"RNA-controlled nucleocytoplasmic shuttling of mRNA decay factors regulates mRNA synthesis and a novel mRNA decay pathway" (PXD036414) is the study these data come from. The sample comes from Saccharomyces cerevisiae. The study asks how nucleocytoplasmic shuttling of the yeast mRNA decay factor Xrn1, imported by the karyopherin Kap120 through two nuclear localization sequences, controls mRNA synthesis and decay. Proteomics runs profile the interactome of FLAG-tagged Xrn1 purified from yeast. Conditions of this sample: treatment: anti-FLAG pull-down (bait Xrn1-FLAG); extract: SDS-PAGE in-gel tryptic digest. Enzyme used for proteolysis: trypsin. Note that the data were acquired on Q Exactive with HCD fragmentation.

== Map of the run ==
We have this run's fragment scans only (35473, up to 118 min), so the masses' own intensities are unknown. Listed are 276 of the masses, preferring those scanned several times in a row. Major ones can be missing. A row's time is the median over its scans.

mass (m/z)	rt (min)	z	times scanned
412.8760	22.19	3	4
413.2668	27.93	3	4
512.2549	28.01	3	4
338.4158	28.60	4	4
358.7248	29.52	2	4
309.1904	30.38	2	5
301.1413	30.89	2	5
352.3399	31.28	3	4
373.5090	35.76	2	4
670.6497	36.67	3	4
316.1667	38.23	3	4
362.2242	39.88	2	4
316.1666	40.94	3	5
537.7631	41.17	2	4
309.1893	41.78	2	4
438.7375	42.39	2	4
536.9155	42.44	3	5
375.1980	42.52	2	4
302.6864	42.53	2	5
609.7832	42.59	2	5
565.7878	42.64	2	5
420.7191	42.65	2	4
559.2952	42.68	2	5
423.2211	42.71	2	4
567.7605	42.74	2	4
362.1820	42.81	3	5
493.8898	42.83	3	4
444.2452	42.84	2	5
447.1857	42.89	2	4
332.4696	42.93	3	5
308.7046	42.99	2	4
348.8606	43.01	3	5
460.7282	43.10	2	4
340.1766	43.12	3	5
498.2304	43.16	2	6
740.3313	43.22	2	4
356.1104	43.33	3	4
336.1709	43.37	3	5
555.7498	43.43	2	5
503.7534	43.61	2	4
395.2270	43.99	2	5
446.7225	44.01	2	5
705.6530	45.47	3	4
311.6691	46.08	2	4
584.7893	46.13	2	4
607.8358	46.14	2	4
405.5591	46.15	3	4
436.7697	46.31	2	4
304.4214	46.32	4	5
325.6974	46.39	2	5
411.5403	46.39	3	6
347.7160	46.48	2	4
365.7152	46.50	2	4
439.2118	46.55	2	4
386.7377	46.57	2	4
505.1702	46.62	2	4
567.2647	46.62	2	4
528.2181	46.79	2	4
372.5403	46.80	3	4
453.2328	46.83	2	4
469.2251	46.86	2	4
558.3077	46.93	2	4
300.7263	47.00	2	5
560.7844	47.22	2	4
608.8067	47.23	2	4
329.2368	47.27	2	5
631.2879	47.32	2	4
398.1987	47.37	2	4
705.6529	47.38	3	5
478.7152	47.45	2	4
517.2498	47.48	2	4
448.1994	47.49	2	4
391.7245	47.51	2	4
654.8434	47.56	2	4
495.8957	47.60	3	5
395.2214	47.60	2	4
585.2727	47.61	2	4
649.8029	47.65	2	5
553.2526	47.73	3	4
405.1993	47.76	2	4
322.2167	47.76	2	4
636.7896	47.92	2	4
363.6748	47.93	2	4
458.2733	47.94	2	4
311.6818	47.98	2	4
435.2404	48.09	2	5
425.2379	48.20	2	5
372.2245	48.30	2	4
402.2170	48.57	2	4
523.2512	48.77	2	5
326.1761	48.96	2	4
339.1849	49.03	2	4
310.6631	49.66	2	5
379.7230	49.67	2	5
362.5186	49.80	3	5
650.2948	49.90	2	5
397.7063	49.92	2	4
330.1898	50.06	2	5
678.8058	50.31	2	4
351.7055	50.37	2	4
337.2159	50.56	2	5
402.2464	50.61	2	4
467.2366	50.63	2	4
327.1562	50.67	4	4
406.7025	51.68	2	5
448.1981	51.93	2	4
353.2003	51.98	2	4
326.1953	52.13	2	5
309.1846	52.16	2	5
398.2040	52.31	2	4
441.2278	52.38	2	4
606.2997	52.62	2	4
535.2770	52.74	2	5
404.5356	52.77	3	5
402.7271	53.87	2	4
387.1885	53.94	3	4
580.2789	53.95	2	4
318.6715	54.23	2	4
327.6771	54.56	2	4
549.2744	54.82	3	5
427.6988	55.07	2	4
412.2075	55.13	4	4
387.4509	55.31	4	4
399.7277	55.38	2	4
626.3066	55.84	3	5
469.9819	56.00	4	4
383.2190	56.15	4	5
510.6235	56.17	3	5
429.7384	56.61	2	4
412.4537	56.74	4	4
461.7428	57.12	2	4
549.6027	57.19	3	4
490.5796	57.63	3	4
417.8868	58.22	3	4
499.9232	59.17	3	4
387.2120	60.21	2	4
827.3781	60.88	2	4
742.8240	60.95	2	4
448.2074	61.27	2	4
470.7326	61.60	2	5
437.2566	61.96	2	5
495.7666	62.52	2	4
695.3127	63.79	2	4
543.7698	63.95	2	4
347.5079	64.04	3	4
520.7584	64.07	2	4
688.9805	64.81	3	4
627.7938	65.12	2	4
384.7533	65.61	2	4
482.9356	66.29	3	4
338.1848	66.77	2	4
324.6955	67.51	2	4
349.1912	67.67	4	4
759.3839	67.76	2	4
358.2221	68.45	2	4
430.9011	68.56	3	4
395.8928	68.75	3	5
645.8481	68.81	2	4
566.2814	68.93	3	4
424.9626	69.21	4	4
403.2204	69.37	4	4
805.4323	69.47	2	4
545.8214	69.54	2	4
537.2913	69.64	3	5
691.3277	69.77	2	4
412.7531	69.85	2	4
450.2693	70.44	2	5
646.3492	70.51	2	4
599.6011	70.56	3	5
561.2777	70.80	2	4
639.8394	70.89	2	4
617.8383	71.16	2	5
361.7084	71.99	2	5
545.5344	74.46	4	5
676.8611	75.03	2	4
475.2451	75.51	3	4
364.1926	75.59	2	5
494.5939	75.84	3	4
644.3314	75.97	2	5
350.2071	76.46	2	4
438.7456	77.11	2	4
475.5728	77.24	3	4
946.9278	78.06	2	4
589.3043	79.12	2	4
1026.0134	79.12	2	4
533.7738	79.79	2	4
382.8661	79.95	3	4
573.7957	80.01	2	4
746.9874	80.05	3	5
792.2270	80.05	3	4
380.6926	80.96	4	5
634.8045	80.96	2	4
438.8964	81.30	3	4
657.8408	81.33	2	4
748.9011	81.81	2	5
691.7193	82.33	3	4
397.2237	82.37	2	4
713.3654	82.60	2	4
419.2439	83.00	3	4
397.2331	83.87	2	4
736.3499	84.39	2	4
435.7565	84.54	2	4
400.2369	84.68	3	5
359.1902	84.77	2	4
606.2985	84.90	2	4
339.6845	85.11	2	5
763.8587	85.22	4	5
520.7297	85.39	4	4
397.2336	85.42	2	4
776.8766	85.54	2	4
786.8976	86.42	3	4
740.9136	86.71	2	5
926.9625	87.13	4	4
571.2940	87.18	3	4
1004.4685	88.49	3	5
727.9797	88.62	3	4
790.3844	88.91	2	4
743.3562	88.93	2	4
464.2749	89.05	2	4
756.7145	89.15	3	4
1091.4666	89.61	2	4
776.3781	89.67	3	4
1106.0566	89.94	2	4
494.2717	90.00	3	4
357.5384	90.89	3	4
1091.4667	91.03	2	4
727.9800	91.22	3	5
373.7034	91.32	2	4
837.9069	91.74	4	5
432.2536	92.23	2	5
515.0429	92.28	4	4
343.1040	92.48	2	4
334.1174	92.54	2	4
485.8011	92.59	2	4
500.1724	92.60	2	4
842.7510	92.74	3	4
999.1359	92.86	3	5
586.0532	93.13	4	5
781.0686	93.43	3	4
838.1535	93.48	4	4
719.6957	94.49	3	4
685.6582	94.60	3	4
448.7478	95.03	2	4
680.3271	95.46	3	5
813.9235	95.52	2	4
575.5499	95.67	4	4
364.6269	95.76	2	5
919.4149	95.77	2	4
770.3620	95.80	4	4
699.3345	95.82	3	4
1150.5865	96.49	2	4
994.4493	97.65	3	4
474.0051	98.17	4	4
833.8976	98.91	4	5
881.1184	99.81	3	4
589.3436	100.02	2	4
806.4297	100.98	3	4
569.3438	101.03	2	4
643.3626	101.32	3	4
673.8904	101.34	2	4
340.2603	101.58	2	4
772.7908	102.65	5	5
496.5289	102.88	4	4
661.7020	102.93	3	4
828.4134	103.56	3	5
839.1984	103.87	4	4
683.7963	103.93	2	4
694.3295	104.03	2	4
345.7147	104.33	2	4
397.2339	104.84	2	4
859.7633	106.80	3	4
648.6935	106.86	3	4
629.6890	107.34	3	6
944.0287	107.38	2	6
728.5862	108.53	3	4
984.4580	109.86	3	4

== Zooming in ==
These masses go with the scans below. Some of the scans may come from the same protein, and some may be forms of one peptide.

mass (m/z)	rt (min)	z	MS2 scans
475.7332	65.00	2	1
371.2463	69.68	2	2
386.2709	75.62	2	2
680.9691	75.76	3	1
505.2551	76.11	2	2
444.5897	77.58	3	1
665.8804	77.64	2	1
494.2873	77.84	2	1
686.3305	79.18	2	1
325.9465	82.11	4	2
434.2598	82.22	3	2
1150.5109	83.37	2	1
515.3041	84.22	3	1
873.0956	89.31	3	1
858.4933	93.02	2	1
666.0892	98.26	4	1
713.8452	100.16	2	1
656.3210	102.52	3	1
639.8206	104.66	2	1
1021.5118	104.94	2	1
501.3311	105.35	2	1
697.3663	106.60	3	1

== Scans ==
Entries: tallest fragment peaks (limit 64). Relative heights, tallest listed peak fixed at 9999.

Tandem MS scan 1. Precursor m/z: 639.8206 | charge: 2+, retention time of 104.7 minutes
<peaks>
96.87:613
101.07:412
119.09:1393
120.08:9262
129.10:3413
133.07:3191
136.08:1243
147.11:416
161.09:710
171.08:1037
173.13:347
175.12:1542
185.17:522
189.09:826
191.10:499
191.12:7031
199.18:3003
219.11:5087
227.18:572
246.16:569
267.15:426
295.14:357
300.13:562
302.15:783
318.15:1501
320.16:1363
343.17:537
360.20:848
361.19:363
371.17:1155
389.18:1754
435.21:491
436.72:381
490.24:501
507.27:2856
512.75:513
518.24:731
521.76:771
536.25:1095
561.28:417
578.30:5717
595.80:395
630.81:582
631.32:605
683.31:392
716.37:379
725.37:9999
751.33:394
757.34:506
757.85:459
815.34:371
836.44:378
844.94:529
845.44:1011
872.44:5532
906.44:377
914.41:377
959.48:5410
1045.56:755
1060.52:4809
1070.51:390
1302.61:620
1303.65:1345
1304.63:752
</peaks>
Call: AFTSFFAFNAR
Estimated probability: 0.99
Protein: Sister chromatid cohesion protein PDS5 (PDS5, Q04264)
Peaks accounted for: 120.08 [F immonium], 161.09 [int TS-CO], 171.08 [int TS-H2O], 175.12 [y1], 189.09 [int TS], 191.12 [a2], 219.11 [b2], 246.16 [y2], 267.15 [int FF-CO], 295.14 [int FF], 302.15 [b3-H2O], 320.16 [b3], 343.17 [y3-NH3], 360.20 [y3], 389.18 [b4-H2O], 436.72 [y7(2+)], 490.24 [y4-NH3], 507.27 [y4], 521.76 [y9-H2O(2+)], 536.25 [b5-H2O], 561.28 [y5-NH3], 578.30 [y5], 630.81 [parent-H2O(2+)], 683.31 [b6-H2O], 725.37 [y6], 872.44 [y7], 959.48 [y8], 1060.52 [y9]

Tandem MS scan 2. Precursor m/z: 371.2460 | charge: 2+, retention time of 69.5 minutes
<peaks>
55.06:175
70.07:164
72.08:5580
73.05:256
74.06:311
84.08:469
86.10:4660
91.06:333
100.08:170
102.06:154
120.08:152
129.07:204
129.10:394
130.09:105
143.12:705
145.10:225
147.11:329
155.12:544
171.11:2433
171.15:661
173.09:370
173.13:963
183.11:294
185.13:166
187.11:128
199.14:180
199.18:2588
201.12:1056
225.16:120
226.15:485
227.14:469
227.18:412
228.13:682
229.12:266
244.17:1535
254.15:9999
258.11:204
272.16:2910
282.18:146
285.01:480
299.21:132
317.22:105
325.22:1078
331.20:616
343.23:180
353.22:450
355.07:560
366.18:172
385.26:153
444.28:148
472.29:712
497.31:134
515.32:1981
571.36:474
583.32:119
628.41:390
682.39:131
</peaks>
Call: LIALSPK
Estimated probability: 0.99
Protein: Sister chromatid cohesion protein PDS5 (PDS5, Q04264)
Peaks accounted for: 70.07 [P immonium], 84.08 [K-NH3 immonium], 86.10 [L/I immonium], 129.10 [y1-H2O], 130.09 [y1-NH3], 147.11 [y1], 199.18 [a2], 226.15 [y2-H2O], 227.14 [y2-NH3], 227.18 [b2], 244.17 [y2], 254.15 [int ALS-H2O], 272.16 [int ALS], 331.20 [y3], 444.28 [y4], 497.31 [y5-H2O], 515.32 [y5], 628.41 [y6]

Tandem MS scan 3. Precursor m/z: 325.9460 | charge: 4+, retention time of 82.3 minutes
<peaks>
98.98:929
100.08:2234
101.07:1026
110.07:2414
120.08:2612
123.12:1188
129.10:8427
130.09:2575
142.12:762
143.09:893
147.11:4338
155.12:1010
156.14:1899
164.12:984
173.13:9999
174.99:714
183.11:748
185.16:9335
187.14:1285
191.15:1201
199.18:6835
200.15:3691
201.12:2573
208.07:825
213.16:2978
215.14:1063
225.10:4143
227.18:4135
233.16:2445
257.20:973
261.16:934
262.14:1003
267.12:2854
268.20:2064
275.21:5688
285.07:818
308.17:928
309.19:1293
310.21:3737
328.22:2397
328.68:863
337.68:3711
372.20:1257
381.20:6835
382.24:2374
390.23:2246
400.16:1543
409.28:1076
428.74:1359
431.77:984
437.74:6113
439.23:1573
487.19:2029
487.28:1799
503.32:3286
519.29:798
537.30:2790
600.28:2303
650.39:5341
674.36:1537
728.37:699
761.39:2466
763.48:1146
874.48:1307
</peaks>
Call: LLTVLSHFDKK
Estimated probability: 0.99
Protein: Sister chromatid cohesion protein PDS5 (PDS5, Q04264)
Peaks accounted for: 110.07 [H immonium], 120.08 [F immonium], 129.10 [y1-H2O], 130.09 [y1-NH3], 147.11 [y1], 173.13 [int TV-CO], 183.11 [int TV-H2O], 185.16 [int VL-CO], 187.14 [int LT-CO], 199.18 [a2], 201.12 [int TV], 213.16 [int VL], 215.14 [int LT], 225.10 [int SH], 227.18 [b2], 257.20 [y2-H2O], 275.21 [y2], 310.21 [b3-H2O], 328.22 [b3], 328.68 [y5-H2O(2+)], 337.68 [y5(2+)], 372.20 [y6-H2O(2+)], 381.20 [y6(2+)], 390.23 [y3], 400.16 [int HFD], 409.28 [b4-H2O], 428.74 [y7-H2O(2+)], 437.74 [y7(2+)], 487.19 [int SHFD], 487.28 [y8(2+)], 519.29 [y4-H2O], 537.30 [y4], 674.36 [y5], 761.39 [y6], 874.48 [y7]

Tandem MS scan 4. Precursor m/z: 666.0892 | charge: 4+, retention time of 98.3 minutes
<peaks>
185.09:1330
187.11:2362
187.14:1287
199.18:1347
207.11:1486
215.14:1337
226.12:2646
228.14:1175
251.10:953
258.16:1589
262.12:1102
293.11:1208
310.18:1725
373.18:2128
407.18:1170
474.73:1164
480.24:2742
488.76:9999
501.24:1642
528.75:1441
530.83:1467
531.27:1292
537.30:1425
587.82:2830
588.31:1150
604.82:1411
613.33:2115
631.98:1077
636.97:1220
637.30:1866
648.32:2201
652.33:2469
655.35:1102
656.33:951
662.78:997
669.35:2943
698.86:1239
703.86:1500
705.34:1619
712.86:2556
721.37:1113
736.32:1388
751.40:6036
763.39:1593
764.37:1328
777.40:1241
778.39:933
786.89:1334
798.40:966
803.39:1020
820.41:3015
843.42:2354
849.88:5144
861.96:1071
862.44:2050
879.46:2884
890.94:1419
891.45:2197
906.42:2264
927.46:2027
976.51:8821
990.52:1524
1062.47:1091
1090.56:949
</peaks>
Call: none found

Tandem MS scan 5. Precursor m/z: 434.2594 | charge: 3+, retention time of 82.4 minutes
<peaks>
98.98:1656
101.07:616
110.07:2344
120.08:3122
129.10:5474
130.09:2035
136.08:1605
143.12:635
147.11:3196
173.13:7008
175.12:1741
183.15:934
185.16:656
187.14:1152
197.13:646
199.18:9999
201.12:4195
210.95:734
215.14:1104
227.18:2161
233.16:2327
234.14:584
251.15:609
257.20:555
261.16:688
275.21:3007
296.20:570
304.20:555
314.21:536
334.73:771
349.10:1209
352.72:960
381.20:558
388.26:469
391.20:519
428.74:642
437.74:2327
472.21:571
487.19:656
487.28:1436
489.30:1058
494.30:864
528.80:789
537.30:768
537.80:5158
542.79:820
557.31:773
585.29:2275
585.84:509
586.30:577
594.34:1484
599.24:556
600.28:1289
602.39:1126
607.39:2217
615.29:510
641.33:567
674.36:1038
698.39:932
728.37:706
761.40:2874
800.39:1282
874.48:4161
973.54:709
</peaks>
Same neutral mass as scan 3, at another charge and at about the same time. The peaks in common include scan 3's y2, y4, y5, y6, y6(2+), y7, y7(2+) and y8(2+).
Call: LLTVLSHFDKK
Estimated probability: 0.99
Protein: Sister chromatid cohesion protein PDS5 (PDS5, Q04264)
Peaks accounted for: 110.07 [H immonium], 120.08 [F immonium], 129.10 [y1-H2O], 130.09 [y1-NH3], 147.11 [y1], 173.13 [int TV-CO], 187.14 [int LT-CO], 197.13 [int LT-H2O], 199.18 [a2], 201.12 [int TV], 215.14 [int LT], 227.18 [b2], 257.20 [y2-H2O], 275.21 [y2], 296.20 [int LTV-H2O], 314.21 [int LTV], 381.20 [y6(2+)], 391.20 [int FDK], 428.74 [y7-H2O(2+)], 437.74 [y7(2+)], 487.19 [int SHFD], 487.28 [y8(2+)], 528.80 [y9-H2O(2+)], 537.30 [y4], 537.80 [y9(2+)], 594.34 [y10(2+)], 674.36 [y5], 761.40 [y6], 874.48 [y7], 973.54 [y8]

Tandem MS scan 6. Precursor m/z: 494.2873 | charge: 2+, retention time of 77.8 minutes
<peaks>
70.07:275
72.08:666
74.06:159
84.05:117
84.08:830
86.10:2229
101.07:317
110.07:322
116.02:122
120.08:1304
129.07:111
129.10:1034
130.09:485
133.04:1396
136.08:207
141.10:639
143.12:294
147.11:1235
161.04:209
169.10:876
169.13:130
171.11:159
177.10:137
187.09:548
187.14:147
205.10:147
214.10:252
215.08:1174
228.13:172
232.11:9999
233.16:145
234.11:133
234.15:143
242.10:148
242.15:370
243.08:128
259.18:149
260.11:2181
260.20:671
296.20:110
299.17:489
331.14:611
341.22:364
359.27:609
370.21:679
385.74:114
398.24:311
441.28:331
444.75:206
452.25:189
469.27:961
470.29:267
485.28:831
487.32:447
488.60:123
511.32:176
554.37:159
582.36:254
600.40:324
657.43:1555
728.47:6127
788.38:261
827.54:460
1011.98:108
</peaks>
Call: C[Carbamidomethyl]VAGIQVLK
Estimated probability: 0.99
Protein: Sister chromatid cohesion protein PDS5 (PDS5, Q04264)
Peaks accounted for: 72.08 [V immonium], 84.05 [Q-NH3 immonium], 84.08 [K-NH3 immonium], 86.10 [L/I immonium], 101.07 [Q immonium], 129.07 [int AG], 129.10 [y1-H2O], 130.09 [y1-NH3], 133.04 [a1], 143.12 [int VA-CO], 147.11 [y1], 171.11 [int VA], 228.13 [int QV], 232.11 [a2], 242.10 [b2-H2O], 242.15 [int IQ], 260.11 [b2], 260.20 [y2], 299.17 [int GIQ], 331.14 [b3], 341.22 [int IQV], 359.27 [y3], 370.21 [int AGIQ], 398.24 [int GIQV], 485.28 [parent-H2O(2+)], 487.32 [y4], 600.40 [y5], 657.43 [y6], 728.47 [y7], 827.54 [y8]

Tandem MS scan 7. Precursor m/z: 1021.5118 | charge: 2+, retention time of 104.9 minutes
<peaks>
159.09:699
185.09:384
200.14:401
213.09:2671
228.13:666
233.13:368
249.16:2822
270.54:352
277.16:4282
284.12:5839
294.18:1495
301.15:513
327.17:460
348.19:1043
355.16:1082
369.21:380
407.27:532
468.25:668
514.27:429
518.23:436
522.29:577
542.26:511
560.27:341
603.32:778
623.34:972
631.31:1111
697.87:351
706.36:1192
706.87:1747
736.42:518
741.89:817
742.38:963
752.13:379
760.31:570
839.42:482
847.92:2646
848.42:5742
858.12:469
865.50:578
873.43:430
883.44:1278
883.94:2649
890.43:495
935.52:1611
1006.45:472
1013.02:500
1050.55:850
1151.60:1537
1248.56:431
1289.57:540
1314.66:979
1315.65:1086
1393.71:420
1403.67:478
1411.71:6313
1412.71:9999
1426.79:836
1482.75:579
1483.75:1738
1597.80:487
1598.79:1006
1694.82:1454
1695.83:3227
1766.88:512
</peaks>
Call: LYAPDAPYTDAQLTDIFK
Estimated probability: 0.99
Protein: Sister chromatid cohesion protein PDS5 (PDS5, Q04264)
Peaks accounted for: 185.09 [int PD-CO], 213.09 [int PD], 249.16 [a2], 277.16 [b2], 284.12 [int APD], 294.18 [y2], 348.19 [b3], 355.16 [int APDA], 407.27 [y3], 522.29 [y4], 542.26 [b5-H2O], 560.27 [b5], 603.32 [a6], 623.34 [y5], 631.31 [b6], 706.36 [y12(2+)], 706.87 [y12(2+) 13C], 736.42 [y6], 741.89 [y13(2+)], 847.92 [y15(2+)], 883.44 [y16(2+)], 883.94 [y16(2+) 13C], 935.52 [y8], 1050.55 [y9], 1151.60 [y10], 1289.57 [b12-NH3], 1314.66 [y11], 1315.65 [y11 13C], 1393.71 [y12-H2O], 1411.71 [y12], 1412.71 [y12 13C], 1482.75 [y13], 1597.80 [y14], 1694.82 [y15]

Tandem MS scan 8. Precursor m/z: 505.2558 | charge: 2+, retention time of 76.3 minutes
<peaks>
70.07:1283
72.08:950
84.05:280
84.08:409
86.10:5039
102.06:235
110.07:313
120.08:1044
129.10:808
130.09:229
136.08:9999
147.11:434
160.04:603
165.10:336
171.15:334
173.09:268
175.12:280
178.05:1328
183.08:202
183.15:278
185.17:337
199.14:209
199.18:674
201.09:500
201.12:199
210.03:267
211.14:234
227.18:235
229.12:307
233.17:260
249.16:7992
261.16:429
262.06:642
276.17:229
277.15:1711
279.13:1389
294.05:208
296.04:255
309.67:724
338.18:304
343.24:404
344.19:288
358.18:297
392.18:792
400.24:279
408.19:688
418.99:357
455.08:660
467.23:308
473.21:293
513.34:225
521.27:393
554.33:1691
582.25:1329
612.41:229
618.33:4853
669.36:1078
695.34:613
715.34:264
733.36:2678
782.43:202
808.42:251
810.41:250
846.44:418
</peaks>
Call: YLDPLM[Oxidation]NK
Estimated probability: 0.99
Protein: Importin subunit beta-4 (KAP123, P40069)
Peaks accounted for: 70.07 [P immonium], 84.08 [K-NH3 immonium], 86.10 [L/I immonium], 129.10 [y1-H2O], 130.09 [y1-NH3], 136.08 [Y immonium], 147.11 [y1], 183.15 [int PL-CO], 201.12 [int LD-CO], 211.14 [int PL], 229.12 [int LD], 249.16 [a2], 261.16 [y2], 277.15 [b2], 309.67 [y5(2+)], 344.19 [y3-CH4SO], 358.18 [y6-H2O(2+)], 392.18 [b3], 408.19 [y3], 521.27 [y4], 554.33 [y5-CH4SO], 618.33 [y5], 669.36 [y6-CH4SO], 715.34 [y6-H2O], 733.36 [y6], 846.44 [y7]

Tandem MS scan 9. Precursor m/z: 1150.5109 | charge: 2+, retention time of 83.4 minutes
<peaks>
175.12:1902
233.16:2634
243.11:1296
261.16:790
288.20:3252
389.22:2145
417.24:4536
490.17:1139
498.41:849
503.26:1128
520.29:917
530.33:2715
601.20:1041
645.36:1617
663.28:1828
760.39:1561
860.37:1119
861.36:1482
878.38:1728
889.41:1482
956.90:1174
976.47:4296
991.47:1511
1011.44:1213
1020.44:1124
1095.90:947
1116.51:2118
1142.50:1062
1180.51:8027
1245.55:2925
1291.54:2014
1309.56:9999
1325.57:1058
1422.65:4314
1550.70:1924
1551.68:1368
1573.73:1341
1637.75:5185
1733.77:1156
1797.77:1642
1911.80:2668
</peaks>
Call: FIQNC[Carbamidomethyl]SQIEGM[Oxidation]SEDDIELR
Estimated probability: 0.99
Protein: Importin subunit beta-4 (KAP123, P40069)
Peaks accounted for: 175.12 [y1], 233.16 [a2], 243.11 [int QN], 261.16 [b2], 288.20 [y2], 389.22 [b3], 417.24 [y3], 490.17 [int QNC[Carbamidomethyl]S], 503.26 [b4], 530.33 [y4], 645.36 [y5], 663.28 [b5], 760.39 [y6], 860.37 [b7-H2O], 861.36 [b7-NH3], 878.38 [b7], 889.41 [y7], 976.47 [y8], 991.47 [b8], 1011.44 [y17-H2O(2+)], 1020.44 [y17(2+)], 1180.51 [y10], 1245.55 [y11-CH4SO], 1291.54 [y11-H2O], 1309.56 [y11], 1422.65 [y12], 1550.70 [y13], 1573.73 [y14-CH4SO], 1637.75 [y14], 1733.77 [y15-CH4SO], 1797.77 [y15], 1911.80 [y16]

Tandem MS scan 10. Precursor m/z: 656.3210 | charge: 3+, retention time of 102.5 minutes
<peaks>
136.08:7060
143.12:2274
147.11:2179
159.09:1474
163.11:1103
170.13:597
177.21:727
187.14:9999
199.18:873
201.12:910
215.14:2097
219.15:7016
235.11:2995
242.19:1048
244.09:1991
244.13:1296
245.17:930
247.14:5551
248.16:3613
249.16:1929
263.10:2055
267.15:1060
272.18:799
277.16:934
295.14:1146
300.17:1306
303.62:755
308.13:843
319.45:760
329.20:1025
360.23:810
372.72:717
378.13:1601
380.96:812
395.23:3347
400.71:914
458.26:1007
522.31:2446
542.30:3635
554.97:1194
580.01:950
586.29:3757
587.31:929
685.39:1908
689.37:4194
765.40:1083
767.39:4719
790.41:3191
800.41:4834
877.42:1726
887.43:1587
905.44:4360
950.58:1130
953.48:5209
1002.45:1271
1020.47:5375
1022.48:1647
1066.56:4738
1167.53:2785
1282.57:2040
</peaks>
Call: TLKDQVDFDDTFFFTK
Estimated probability: 0.99
Protein: Sister chromatid cohesion protein PDS5 (PDS5, Q04264)
Peaks accounted for: 147.11 [y1], 187.14 [a2], 215.14 [b2], 235.11 [int DF-CO], 242.19 [int LK], 244.09 [int DQ], 244.13 [int KD], 248.16 [y2], 263.10 [int DF], 267.15 [int FF-CO], 295.14 [int FF], 378.13 [int DFD], 395.23 [y3], 400.71 [b7(2+)], 458.26 [b4], 542.30 [y4], 685.39 [b6], 689.37 [y5], 790.41 [y6], 800.41 [b7], 887.43 [y7-H2O], 905.44 [y7], 1020.47 [y8], 1167.53 [y9], 1282.57 [y10]

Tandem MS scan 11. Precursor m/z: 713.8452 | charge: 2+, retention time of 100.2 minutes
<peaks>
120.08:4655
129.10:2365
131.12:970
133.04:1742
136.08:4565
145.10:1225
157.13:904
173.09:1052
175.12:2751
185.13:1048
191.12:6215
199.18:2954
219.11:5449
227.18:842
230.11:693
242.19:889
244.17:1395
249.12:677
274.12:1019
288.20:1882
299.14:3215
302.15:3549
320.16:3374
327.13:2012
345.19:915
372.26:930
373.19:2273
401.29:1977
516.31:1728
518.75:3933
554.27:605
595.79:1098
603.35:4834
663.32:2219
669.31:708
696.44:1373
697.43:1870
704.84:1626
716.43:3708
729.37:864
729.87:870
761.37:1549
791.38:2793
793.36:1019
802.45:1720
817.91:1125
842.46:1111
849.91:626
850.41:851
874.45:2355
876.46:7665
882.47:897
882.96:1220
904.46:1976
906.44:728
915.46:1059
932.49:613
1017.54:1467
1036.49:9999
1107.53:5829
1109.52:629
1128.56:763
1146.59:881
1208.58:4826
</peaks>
Call: AFTAC[Carbamidomethyl]C[Carbamidomethyl]LSDILR
Estimated probability: 0.99
Protein: Sister chromatid cohesion protein PDS5 (PDS5, Q04264)
Peaks accounted for: 120.08 [F immonium], 133.04 [C(cam) immonium], 145.10 [int TA-CO], 173.09 [int TA], 175.12 [y1], 191.12 [a2], 199.18 [int IL-CO], 219.11 [b2], 227.18 [int IL], 249.12 [int FT], 274.12 [int C[Carbamidomethyl]L], 288.20 [y2], 302.15 [b3-H2O], 320.16 [b3], 373.19 [b4-H2O], 401.29 [y3], 516.31 [y4], 518.75 [y8(2+)], 554.27 [y9(2+)], 595.79 [y10-H2O(2+)], 603.35 [y5], 704.84 [parent-H2O(2+)], 716.43 [y6], 876.46 [y7], 1036.49 [y8], 1107.53 [y9], 1208.58 [y10]

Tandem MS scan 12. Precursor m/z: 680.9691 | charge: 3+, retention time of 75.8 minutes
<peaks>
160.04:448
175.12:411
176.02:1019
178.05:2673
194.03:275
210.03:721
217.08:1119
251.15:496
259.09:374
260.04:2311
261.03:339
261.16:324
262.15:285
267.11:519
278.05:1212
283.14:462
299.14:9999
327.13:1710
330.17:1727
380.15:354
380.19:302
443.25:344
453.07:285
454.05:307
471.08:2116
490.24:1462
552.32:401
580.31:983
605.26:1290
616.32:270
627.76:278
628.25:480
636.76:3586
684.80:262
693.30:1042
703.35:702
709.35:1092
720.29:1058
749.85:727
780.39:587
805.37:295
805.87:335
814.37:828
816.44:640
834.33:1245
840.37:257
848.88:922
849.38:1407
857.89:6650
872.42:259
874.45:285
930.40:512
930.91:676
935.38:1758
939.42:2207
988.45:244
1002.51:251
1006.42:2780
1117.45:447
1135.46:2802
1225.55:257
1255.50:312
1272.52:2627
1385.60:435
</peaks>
Call: YYSEIIHEATNDDNNSR
Estimated probability: 0.99
Protein: Sister chromatid cohesion protein PDS5 (PDS5, Q04264)
Peaks accounted for: 175.12 [y1], 217.08 [int SE], 251.15 [int IH], 262.15 [y2], 267.11 [int HE], 299.14 [a2], 327.13 [b2], 330.17 [int SEI], 380.15 [int YSE], 380.19 [int IHE], 443.25 [int SEII], 490.24 [y4], 605.26 [y5], 627.76 [y11-H2O(2+)], 628.25 [y11-NH3(2+)], 636.76 [y11(2+)], 684.80 [y12-NH3(2+)], 693.30 [y12(2+)], 720.29 [y6], 749.85 [y13(2+)], 805.37 [y14-H2O(2+)], 805.87 [y14-H2O(2+) 13C], 814.37 [y14(2+)], 834.33 [y7], 848.88 [y15-H2O(2+)], 849.38 [y15-NH3(2+)], 857.89 [y15(2+)], 930.91 [y16-NH3(2+)], 935.38 [y8], 939.42 [y16(2+)], 1006.42 [y9], 1117.45 [y10-H2O], 1135.46 [y10], 1255.50 [y11-NH3], 1272.52 [y11], 1385.60 [y12]

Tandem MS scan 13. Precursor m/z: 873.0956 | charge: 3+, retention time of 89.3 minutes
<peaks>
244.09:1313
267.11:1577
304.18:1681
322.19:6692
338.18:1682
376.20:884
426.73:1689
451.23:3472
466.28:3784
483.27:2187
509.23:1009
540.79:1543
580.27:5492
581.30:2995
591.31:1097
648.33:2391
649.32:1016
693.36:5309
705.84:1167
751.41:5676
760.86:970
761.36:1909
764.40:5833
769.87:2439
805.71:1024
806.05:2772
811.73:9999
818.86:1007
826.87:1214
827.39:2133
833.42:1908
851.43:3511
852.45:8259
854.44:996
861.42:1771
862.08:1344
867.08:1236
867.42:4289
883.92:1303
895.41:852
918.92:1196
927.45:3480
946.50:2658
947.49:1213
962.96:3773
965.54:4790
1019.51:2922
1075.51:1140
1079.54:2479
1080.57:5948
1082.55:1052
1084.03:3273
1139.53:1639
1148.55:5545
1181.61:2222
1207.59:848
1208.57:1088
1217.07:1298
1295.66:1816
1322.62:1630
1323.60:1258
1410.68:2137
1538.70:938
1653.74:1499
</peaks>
Call: ALHEELASLDQDNTDLTGLDKYR
Estimated probability: 0.99
Protein: Sister chromatid cohesion protein PDS5 (PDS5, Q04264)
Peaks accounted for: 244.09 [int DQ], 267.11 [int HE], 304.18 [b3-H2O], 322.19 [b3], 338.18 [y2], 376.20 [y6(2+)], 426.73 [y7(2+)], 451.23 [b4], 466.28 [y3], 483.27 [y8(2+)], 509.23 [int LHEE], 540.79 [y9(2+)], 580.27 [b5], 581.30 [y4], 591.31 [y10(2+)], 648.33 [y11(2+)], 693.36 [b6], 705.84 [y12(2+)], 751.41 [y6], 760.86 [b14-NH3(2+)], 761.36 [y13-NH3(2+)], 764.40 [b7], 769.87 [y13(2+)], 811.73 [y21(3+)], 818.86 [y14-NH3(2+)], 826.87 [b15(2+)], 827.39 [y14(2+)], 833.42 [b8-H2O], 851.43 [b8], 852.45 [y7], 867.08 [parent-H2O(3+)], 867.42 [parent-NH3(3+)], 883.92 [y15(2+)], 918.92 [y16-NH3(2+)], 927.45 [y16(2+)], 946.50 [b9-H2O], 962.96 [y17(2+)], 965.54 [y8], 1019.51 [y18(2+)], 1075.51 [y19-NH3(2+)], 1079.54 [b10], 1080.57 [y9], 1084.03 [y19(2+)], 1139.53 [y20-H2O(2+)], 1148.55 [y20(2+)], 1181.61 [y10], 1207.59 [b11], 1208.57 [y21-NH3(2+)], 1217.07 [y21(2+)], 1295.66 [y11], 1322.62 [b12], 1410.68 [y12], 1653.74 [y14]

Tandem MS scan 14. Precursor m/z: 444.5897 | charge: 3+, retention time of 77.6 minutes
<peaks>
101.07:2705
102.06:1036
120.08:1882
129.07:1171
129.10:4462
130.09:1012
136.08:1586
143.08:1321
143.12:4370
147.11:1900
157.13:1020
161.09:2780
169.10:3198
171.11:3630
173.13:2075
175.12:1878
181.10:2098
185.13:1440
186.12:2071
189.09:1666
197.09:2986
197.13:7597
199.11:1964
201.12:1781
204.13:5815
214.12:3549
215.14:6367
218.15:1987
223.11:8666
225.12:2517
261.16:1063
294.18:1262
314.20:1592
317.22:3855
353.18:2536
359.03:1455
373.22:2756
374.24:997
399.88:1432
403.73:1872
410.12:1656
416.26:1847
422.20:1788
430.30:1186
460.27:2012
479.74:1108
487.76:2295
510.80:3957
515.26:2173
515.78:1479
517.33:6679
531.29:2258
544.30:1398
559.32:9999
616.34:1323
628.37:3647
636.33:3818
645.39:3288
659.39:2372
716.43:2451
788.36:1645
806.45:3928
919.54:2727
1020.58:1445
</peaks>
Call: VNPTLFKDQIR selected as M+1
Estimated probability: 0.99
Protein: Sister chromatid cohesion protein PDS5 (PDS5, Q04264)
Peaks accounted for: 101.07 [Q immonium], 120.08 [F immonium], 175.12 [y1], 186.12 [a2], 197.09 [b2-NH3], 214.12 [b2], 373.22 [y9(3+)], 403.73 [y6(2+)], 416.26 [y3], 460.27 [y7(2+)], 510.80 [y8(2+)], 531.29 [y4], 559.32 [y9(2+)], 616.34 [y10(2+)], 806.45 [y6], 919.54 [y7], 1020.58 [y8]

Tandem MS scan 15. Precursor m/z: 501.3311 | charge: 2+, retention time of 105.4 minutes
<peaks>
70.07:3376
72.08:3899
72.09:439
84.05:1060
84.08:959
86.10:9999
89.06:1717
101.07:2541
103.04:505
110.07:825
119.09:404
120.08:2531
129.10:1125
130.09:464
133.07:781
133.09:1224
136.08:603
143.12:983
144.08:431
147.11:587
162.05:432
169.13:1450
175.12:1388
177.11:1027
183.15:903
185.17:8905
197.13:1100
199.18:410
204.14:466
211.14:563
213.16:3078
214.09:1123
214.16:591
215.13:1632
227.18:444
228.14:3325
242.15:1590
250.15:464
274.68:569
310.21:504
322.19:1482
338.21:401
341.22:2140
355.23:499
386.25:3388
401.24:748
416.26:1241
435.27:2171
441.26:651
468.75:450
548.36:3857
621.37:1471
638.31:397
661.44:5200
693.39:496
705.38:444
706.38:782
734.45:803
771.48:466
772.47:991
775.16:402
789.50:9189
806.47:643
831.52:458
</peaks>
Call: VIQILLFR
Estimated probability: 0.99
Protein: Sister chromatid cohesion protein PDS5 (PDS5, Q04264)
Peaks accounted for: 72.08 [V immonium], 84.05 [Q-NH3 immonium], 86.10 [L/I immonium], 101.07 [Q immonium], 120.08 [F immonium], 175.12 [y1], 185.17 [a2], 199.18 [int IL-CO], 213.16 [b2], 214.16 [int IQ-CO], 227.18 [int IL], 242.15 [int IQ], 274.68 [y4(2+)], 322.19 [y2], 341.22 [b3], 435.27 [y3], 548.36 [y4], 661.44 [y5], 772.47 [y6-NH3], 789.50 [y6]

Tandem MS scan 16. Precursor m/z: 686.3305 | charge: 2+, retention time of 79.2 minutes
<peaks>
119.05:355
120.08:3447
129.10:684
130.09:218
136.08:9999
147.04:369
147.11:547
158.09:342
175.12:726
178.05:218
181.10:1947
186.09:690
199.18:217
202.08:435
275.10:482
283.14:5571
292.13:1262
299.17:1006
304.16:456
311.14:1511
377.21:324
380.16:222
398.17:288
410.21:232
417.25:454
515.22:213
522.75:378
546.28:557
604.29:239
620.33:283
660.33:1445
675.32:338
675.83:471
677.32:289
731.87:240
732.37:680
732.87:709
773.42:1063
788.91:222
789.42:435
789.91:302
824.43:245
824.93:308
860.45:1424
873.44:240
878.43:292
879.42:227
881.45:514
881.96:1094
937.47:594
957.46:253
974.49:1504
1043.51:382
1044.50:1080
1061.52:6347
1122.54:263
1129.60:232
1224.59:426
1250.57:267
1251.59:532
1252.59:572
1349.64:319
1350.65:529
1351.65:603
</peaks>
Call: FYSNSLNEIER
Estimated probability: 0.99
Protein: Sister chromatid cohesion protein PDS5 (PDS5, Q04264)
Peaks accounted for: 120.08 [F immonium], 136.08 [Y immonium], 158.09 [y1-NH3], 175.12 [y1], 202.08 [int SN], 283.14 [a2], 304.16 [y2], 311.14 [b2], 380.16 [b3-H2O], 398.17 [b3], 417.25 [y3], 522.75 [y9-NH3(2+)], 546.28 [y4], 604.29 [y10-NH3(2+)], 660.33 [y5], 677.32 [parent-H2O(2+)], 773.42 [y6], 860.45 [y7], 957.46 [y8-NH3], 974.49 [y8], 1043.51 [y9-H2O], 1044.50 [y9-NH3], 1061.52 [y9], 1224.59 [y10]

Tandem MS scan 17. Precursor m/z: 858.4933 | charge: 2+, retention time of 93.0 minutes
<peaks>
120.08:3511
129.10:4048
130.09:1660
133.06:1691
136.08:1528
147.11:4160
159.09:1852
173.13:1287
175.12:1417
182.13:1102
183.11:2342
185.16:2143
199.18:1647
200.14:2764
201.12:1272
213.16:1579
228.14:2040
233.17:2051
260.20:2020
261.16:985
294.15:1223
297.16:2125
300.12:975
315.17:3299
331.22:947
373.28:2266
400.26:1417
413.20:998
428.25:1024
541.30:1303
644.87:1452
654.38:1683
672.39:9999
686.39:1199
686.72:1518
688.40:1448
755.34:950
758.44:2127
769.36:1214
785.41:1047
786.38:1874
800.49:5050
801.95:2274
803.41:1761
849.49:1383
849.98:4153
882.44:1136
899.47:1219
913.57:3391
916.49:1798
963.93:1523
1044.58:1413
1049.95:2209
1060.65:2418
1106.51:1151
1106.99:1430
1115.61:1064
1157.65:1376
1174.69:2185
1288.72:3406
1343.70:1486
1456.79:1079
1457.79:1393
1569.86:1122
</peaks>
Call: ISNLNNFIKPSDIIK
Estimated probability: 0.99
Protein: Sister chromatid cohesion protein PDS5 (PDS5, Q04264)
Peaks accounted for: 120.08 [F immonium], 129.10 [y1-H2O], 130.09 [y1-NH3], 147.11 [y1], 173.13 [a2], 183.11 [b2-H2O], 200.14 [int NL-CO], 201.12 [b2], 228.14 [int NL], 233.17 [int FI-CO], 260.20 [y2], 261.16 [int FI], 297.16 [b3-H2O], 300.12 [int PSD], 315.17 [b3], 373.28 [y3], 400.26 [a4], 413.20 [int PSDI], 428.25 [b4], 644.87 [y11(2+)], 654.38 [y6-H2O], 672.39 [y6], 758.44 [y13(2+)], 785.41 [b7-H2O], 786.38 [b7-NH3], 800.49 [y7], 801.95 [y14(2+)], 803.41 [b7], 849.49 [parent-H2O(2+)], 849.98 [parent-NH3(2+)], 899.47 [b8-NH3], 913.57 [y8], 916.49 [b8], 1044.58 [b9], 1060.65 [y9], 1157.65 [y10-NH3], 1174.69 [y10], 1288.72 [y11], 1343.70 [b12], 1456.79 [b13], 1457.79 [b13 13C], 1569.86 [b14]

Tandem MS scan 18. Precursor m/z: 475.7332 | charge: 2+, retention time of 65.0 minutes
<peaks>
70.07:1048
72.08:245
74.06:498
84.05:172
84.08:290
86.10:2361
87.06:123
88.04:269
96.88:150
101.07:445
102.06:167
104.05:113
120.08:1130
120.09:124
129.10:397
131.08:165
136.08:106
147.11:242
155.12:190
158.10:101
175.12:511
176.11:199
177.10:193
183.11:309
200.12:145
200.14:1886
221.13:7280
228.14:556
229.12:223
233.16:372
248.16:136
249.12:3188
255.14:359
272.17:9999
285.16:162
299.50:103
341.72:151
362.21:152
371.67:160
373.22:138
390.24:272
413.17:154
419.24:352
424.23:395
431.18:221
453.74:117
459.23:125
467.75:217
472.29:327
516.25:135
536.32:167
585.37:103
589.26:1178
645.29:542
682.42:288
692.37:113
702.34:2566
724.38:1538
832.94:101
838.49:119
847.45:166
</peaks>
Call: TFIDSDPR
Estimated probability: 0.90
Protein: Sister chromatid cohesion protein PDS5 (PDS5, Q04264)
Peaks accounted for: 70.07 [P immonium], 74.06 [a1], 86.10 [L/I immonium], 88.04 [D immonium], 120.08 [F immonium], 175.12 [y1], 221.13 [a2], 229.12 [int ID], 249.12 [b2], 255.14 [y2-NH3], 272.17 [y2], 362.21 [b3], 431.18 [int IDSD], 589.26 [y5], 702.34 [y6]
Likely also present: TREEEPPIVTPR (3+, m/z 475.26): 373.22 [y3], 472.29 [y4], 516.25 [b4], 585.37 [y5], 645.29 [b5], 682.42 [y6]

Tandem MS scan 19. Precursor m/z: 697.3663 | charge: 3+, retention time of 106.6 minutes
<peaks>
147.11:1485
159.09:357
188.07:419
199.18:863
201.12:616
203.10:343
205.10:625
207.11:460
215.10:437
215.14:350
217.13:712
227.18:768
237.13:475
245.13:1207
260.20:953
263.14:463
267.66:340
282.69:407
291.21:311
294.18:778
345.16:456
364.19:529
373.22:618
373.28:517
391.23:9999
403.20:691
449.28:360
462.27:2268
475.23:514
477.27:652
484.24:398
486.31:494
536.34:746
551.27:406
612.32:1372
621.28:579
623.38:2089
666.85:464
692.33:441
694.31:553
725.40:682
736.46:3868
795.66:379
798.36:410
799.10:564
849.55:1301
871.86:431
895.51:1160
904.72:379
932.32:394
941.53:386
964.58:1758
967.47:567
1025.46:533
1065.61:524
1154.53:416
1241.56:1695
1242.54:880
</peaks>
Call: FPHVLNDDSTDIISYLIK
Estimated probability: 0.99
Protein: Sister chromatid cohesion protein PDS5 (PDS5, Q04264)
Peaks accounted for: 147.11 [y1], 217.13 [a2], 245.13 [b2], 260.20 [y2], 364.19 [int ISY], 373.28 [y3], 403.20 [b7-H2O(2+)], 477.27 [int IISY], 536.34 [y4], 621.28 [b11(2+)], 623.38 [y5], 736.46 [y6], 849.55 [y7], 964.58 [y8], 1025.46 [b9], 1065.61 [y9]

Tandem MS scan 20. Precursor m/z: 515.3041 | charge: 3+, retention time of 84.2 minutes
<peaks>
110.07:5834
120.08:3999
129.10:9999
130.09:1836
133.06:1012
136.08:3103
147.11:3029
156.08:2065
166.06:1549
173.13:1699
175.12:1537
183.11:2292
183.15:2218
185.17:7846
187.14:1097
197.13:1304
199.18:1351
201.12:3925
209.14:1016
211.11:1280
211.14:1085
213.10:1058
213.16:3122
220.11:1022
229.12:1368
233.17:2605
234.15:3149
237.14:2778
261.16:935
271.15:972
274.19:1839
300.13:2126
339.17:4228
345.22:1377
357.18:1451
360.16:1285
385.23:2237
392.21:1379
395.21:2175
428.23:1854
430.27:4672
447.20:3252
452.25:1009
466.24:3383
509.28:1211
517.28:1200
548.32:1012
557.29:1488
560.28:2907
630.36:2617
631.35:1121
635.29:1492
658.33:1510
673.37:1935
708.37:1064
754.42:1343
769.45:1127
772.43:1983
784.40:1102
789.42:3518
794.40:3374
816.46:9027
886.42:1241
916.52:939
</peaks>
Call: no confident match

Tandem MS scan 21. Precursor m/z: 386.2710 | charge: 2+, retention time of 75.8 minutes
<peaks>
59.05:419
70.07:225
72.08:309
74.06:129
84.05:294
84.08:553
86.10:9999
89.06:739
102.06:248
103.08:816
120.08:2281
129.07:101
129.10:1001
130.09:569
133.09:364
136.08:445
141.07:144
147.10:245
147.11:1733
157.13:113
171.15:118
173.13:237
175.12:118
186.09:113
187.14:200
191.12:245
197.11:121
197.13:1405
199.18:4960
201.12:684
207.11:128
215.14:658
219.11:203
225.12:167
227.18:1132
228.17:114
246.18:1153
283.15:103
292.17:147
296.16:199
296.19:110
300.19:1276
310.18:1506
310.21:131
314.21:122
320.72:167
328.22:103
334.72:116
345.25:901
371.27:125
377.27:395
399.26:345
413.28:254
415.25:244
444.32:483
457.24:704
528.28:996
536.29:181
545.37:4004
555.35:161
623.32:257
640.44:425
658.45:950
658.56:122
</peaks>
Call: LLTVVVK
Estimated probability: 0.99
Protein: Sister chromatid cohesion protein PDS5 (PDS5, Q04264)
Peaks accounted for: 72.08 [V immonium], 74.06 [T immonium], 84.08 [K-NH3 immonium], 86.10 [L/I immonium], 129.10 [y1-H2O], 130.09 [y1-NH3], 147.11 [y1], 173.13 [int TV-CO], 187.14 [int LT-CO], 197.13 [int LT-H2O], 199.18 [a2], 201.12 [int TV], 215.14 [int LT], 227.18 [b2], 246.18 [y2], 296.19 [int LTV-H2O], 300.19 [int TVV], 310.21 [b3-H2O], 314.21 [int LTV], 320.72 [y6-H2O(2+)], 328.22 [b3], 345.25 [y3], 377.27 [parent-H2O(2+)], 399.26 [int TVVV], 413.28 [int LTVV], 444.32 [y4], 545.37 [y5], 640.44 [y6-H2O], 658.45 [y6]

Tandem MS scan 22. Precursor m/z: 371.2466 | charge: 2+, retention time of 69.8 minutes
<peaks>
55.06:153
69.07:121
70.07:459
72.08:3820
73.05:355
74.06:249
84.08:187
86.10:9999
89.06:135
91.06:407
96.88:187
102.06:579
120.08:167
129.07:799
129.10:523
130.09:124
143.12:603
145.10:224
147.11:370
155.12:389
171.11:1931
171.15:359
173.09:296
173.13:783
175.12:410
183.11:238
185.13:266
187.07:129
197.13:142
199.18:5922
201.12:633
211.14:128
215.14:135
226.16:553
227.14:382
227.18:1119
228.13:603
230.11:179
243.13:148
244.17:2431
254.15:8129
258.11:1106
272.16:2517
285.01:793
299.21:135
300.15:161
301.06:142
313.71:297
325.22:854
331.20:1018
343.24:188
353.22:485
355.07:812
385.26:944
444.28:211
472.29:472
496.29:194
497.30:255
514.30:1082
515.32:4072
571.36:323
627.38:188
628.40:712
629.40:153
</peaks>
Same precursor as scan 2 and at about the same time. The peaks in common include that scan's b2, y1, y2, y3, y4, y5 and y6.
Call: LIALSPK
Estimated probability: 0.99
Protein: Sister chromatid cohesion protein PDS5 (PDS5, Q04264)
Peaks accounted for: 70.07 [P immonium], 84.08 [K-NH3 immonium], 86.10 [L/I immonium], 129.10 [y1-H2O], 130.09 [y1-NH3], 147.11 [y1], 173.13 [int LS-CO], 183.11 [int LS-H2O], 185.13 [int IA], 199.18 [a2], 201.12 [int LS], 226.16 [y2-H2O], 227.14 [y2-NH3], 227.18 [b2], 244.17 [y2], 254.15 [int ALS-H2O], 272.16 [int ALS], 331.20 [y3], 444.28 [y4], 497.30 [y5-H2O], 515.32 [y5], 628.40 [y6]

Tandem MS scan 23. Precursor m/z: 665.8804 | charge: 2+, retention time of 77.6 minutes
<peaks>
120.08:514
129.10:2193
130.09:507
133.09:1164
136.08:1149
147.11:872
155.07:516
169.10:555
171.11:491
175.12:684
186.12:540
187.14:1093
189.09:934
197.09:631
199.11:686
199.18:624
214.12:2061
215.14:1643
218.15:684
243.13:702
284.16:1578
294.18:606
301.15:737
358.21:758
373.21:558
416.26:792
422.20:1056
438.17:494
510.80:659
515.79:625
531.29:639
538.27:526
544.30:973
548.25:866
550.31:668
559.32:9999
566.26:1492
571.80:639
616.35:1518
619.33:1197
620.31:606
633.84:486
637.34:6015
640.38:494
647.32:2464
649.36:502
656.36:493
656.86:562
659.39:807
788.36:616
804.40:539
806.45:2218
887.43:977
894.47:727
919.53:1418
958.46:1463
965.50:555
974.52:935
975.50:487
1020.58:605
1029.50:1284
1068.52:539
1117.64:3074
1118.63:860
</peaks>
Call: VNPTLFKDQIR
Estimated probability: 0.99
Protein: Sister chromatid cohesion protein PDS5 (PDS5, Q04264)
Peaks accounted for: 120.08 [F immonium], 175.12 [y1], 186.12 [a2], 197.09 [b2-NH3], 214.12 [b2], 416.26 [y3], 510.80 [y8(2+)], 531.29 [y4], 550.31 [y9-H2O(2+)], 559.32 [y9(2+)], 616.35 [y10(2+)], 806.45 [y6], 919.53 [y7], 1020.58 [y8], 1117.64 [y9]
Likely also present: TSIAAVEDHIM[Oxidation]K (2+, m/z 665.84): 147.11 [y1], 189.09 [b2], 373.21 [b4], 788.36 [y6], 887.43 [y7], 958.46 [y8], 1029.50 [y9]

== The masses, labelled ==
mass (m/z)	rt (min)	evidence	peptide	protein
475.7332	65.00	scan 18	TFIDSDPR	PDS5
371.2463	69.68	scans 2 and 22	LIALSPK	PDS5
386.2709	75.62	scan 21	LLTVVVK	PDS5
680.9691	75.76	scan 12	YYSEIIHEATNDDNNSR	PDS5
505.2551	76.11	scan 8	YLDPLM[Oxidation]NK	KAP123
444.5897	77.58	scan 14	VNPTLFKDQIR selected as M+1	PDS5
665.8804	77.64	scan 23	VNPTLFKDQIR	PDS5
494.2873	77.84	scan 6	C[Carbamidomethyl]VAGIQVLK	PDS5
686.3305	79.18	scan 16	FYSNSLNEIER	PDS5
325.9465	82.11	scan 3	LLTVLSHFDKK	PDS5
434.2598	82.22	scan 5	LLTVLSHFDKK	PDS5
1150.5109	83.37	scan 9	FIQNC[Carbamidomethyl]SQIEGM[Oxidation]SEDDIELR	KAP123
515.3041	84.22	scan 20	unknown	-
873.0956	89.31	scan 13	ALHEELASLDQDNTDLTGLDKYR	PDS5
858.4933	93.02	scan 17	ISNLNNFIKPSDIIK	PDS5
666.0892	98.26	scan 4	unknown	-
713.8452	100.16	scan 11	AFTAC[Carbamidomethyl]C[Carbamidomethyl]LSDILR	PDS5
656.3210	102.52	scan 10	TLKDQVDFDDTFFFTK	PDS5
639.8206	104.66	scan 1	AFTSFFAFNAR	PDS5
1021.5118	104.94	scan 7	LYAPDAPYTDAQLTDIFK	PDS5
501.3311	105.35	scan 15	VIQILLFR	PDS5
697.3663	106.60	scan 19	FPHVLNDDSTDIISYLIK	PDS5

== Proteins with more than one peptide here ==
- Scans 1, 2, 3, 5, 6, 7, 10, 11, 12, 13, 14, 15, 16, 17, 18, 19, 21, 22 and 23: 16 peptides of Sister chromatid cohesion protein PDS5 (PDS5, Q04264). These scans cover residues 34-56, 74-103, 238-261, 366-373, 425-435, 490-511, 632-639, 678-688, 723-738, 757-763, 800-817, 918-926 and 930-944 of its 1277 residues.
- Scans 8 and 9: 2 peptides of Importin subunit beta-4 (KAP123, P40069). These scans cover residues 478-485 and 531-549 of its 1113 residues.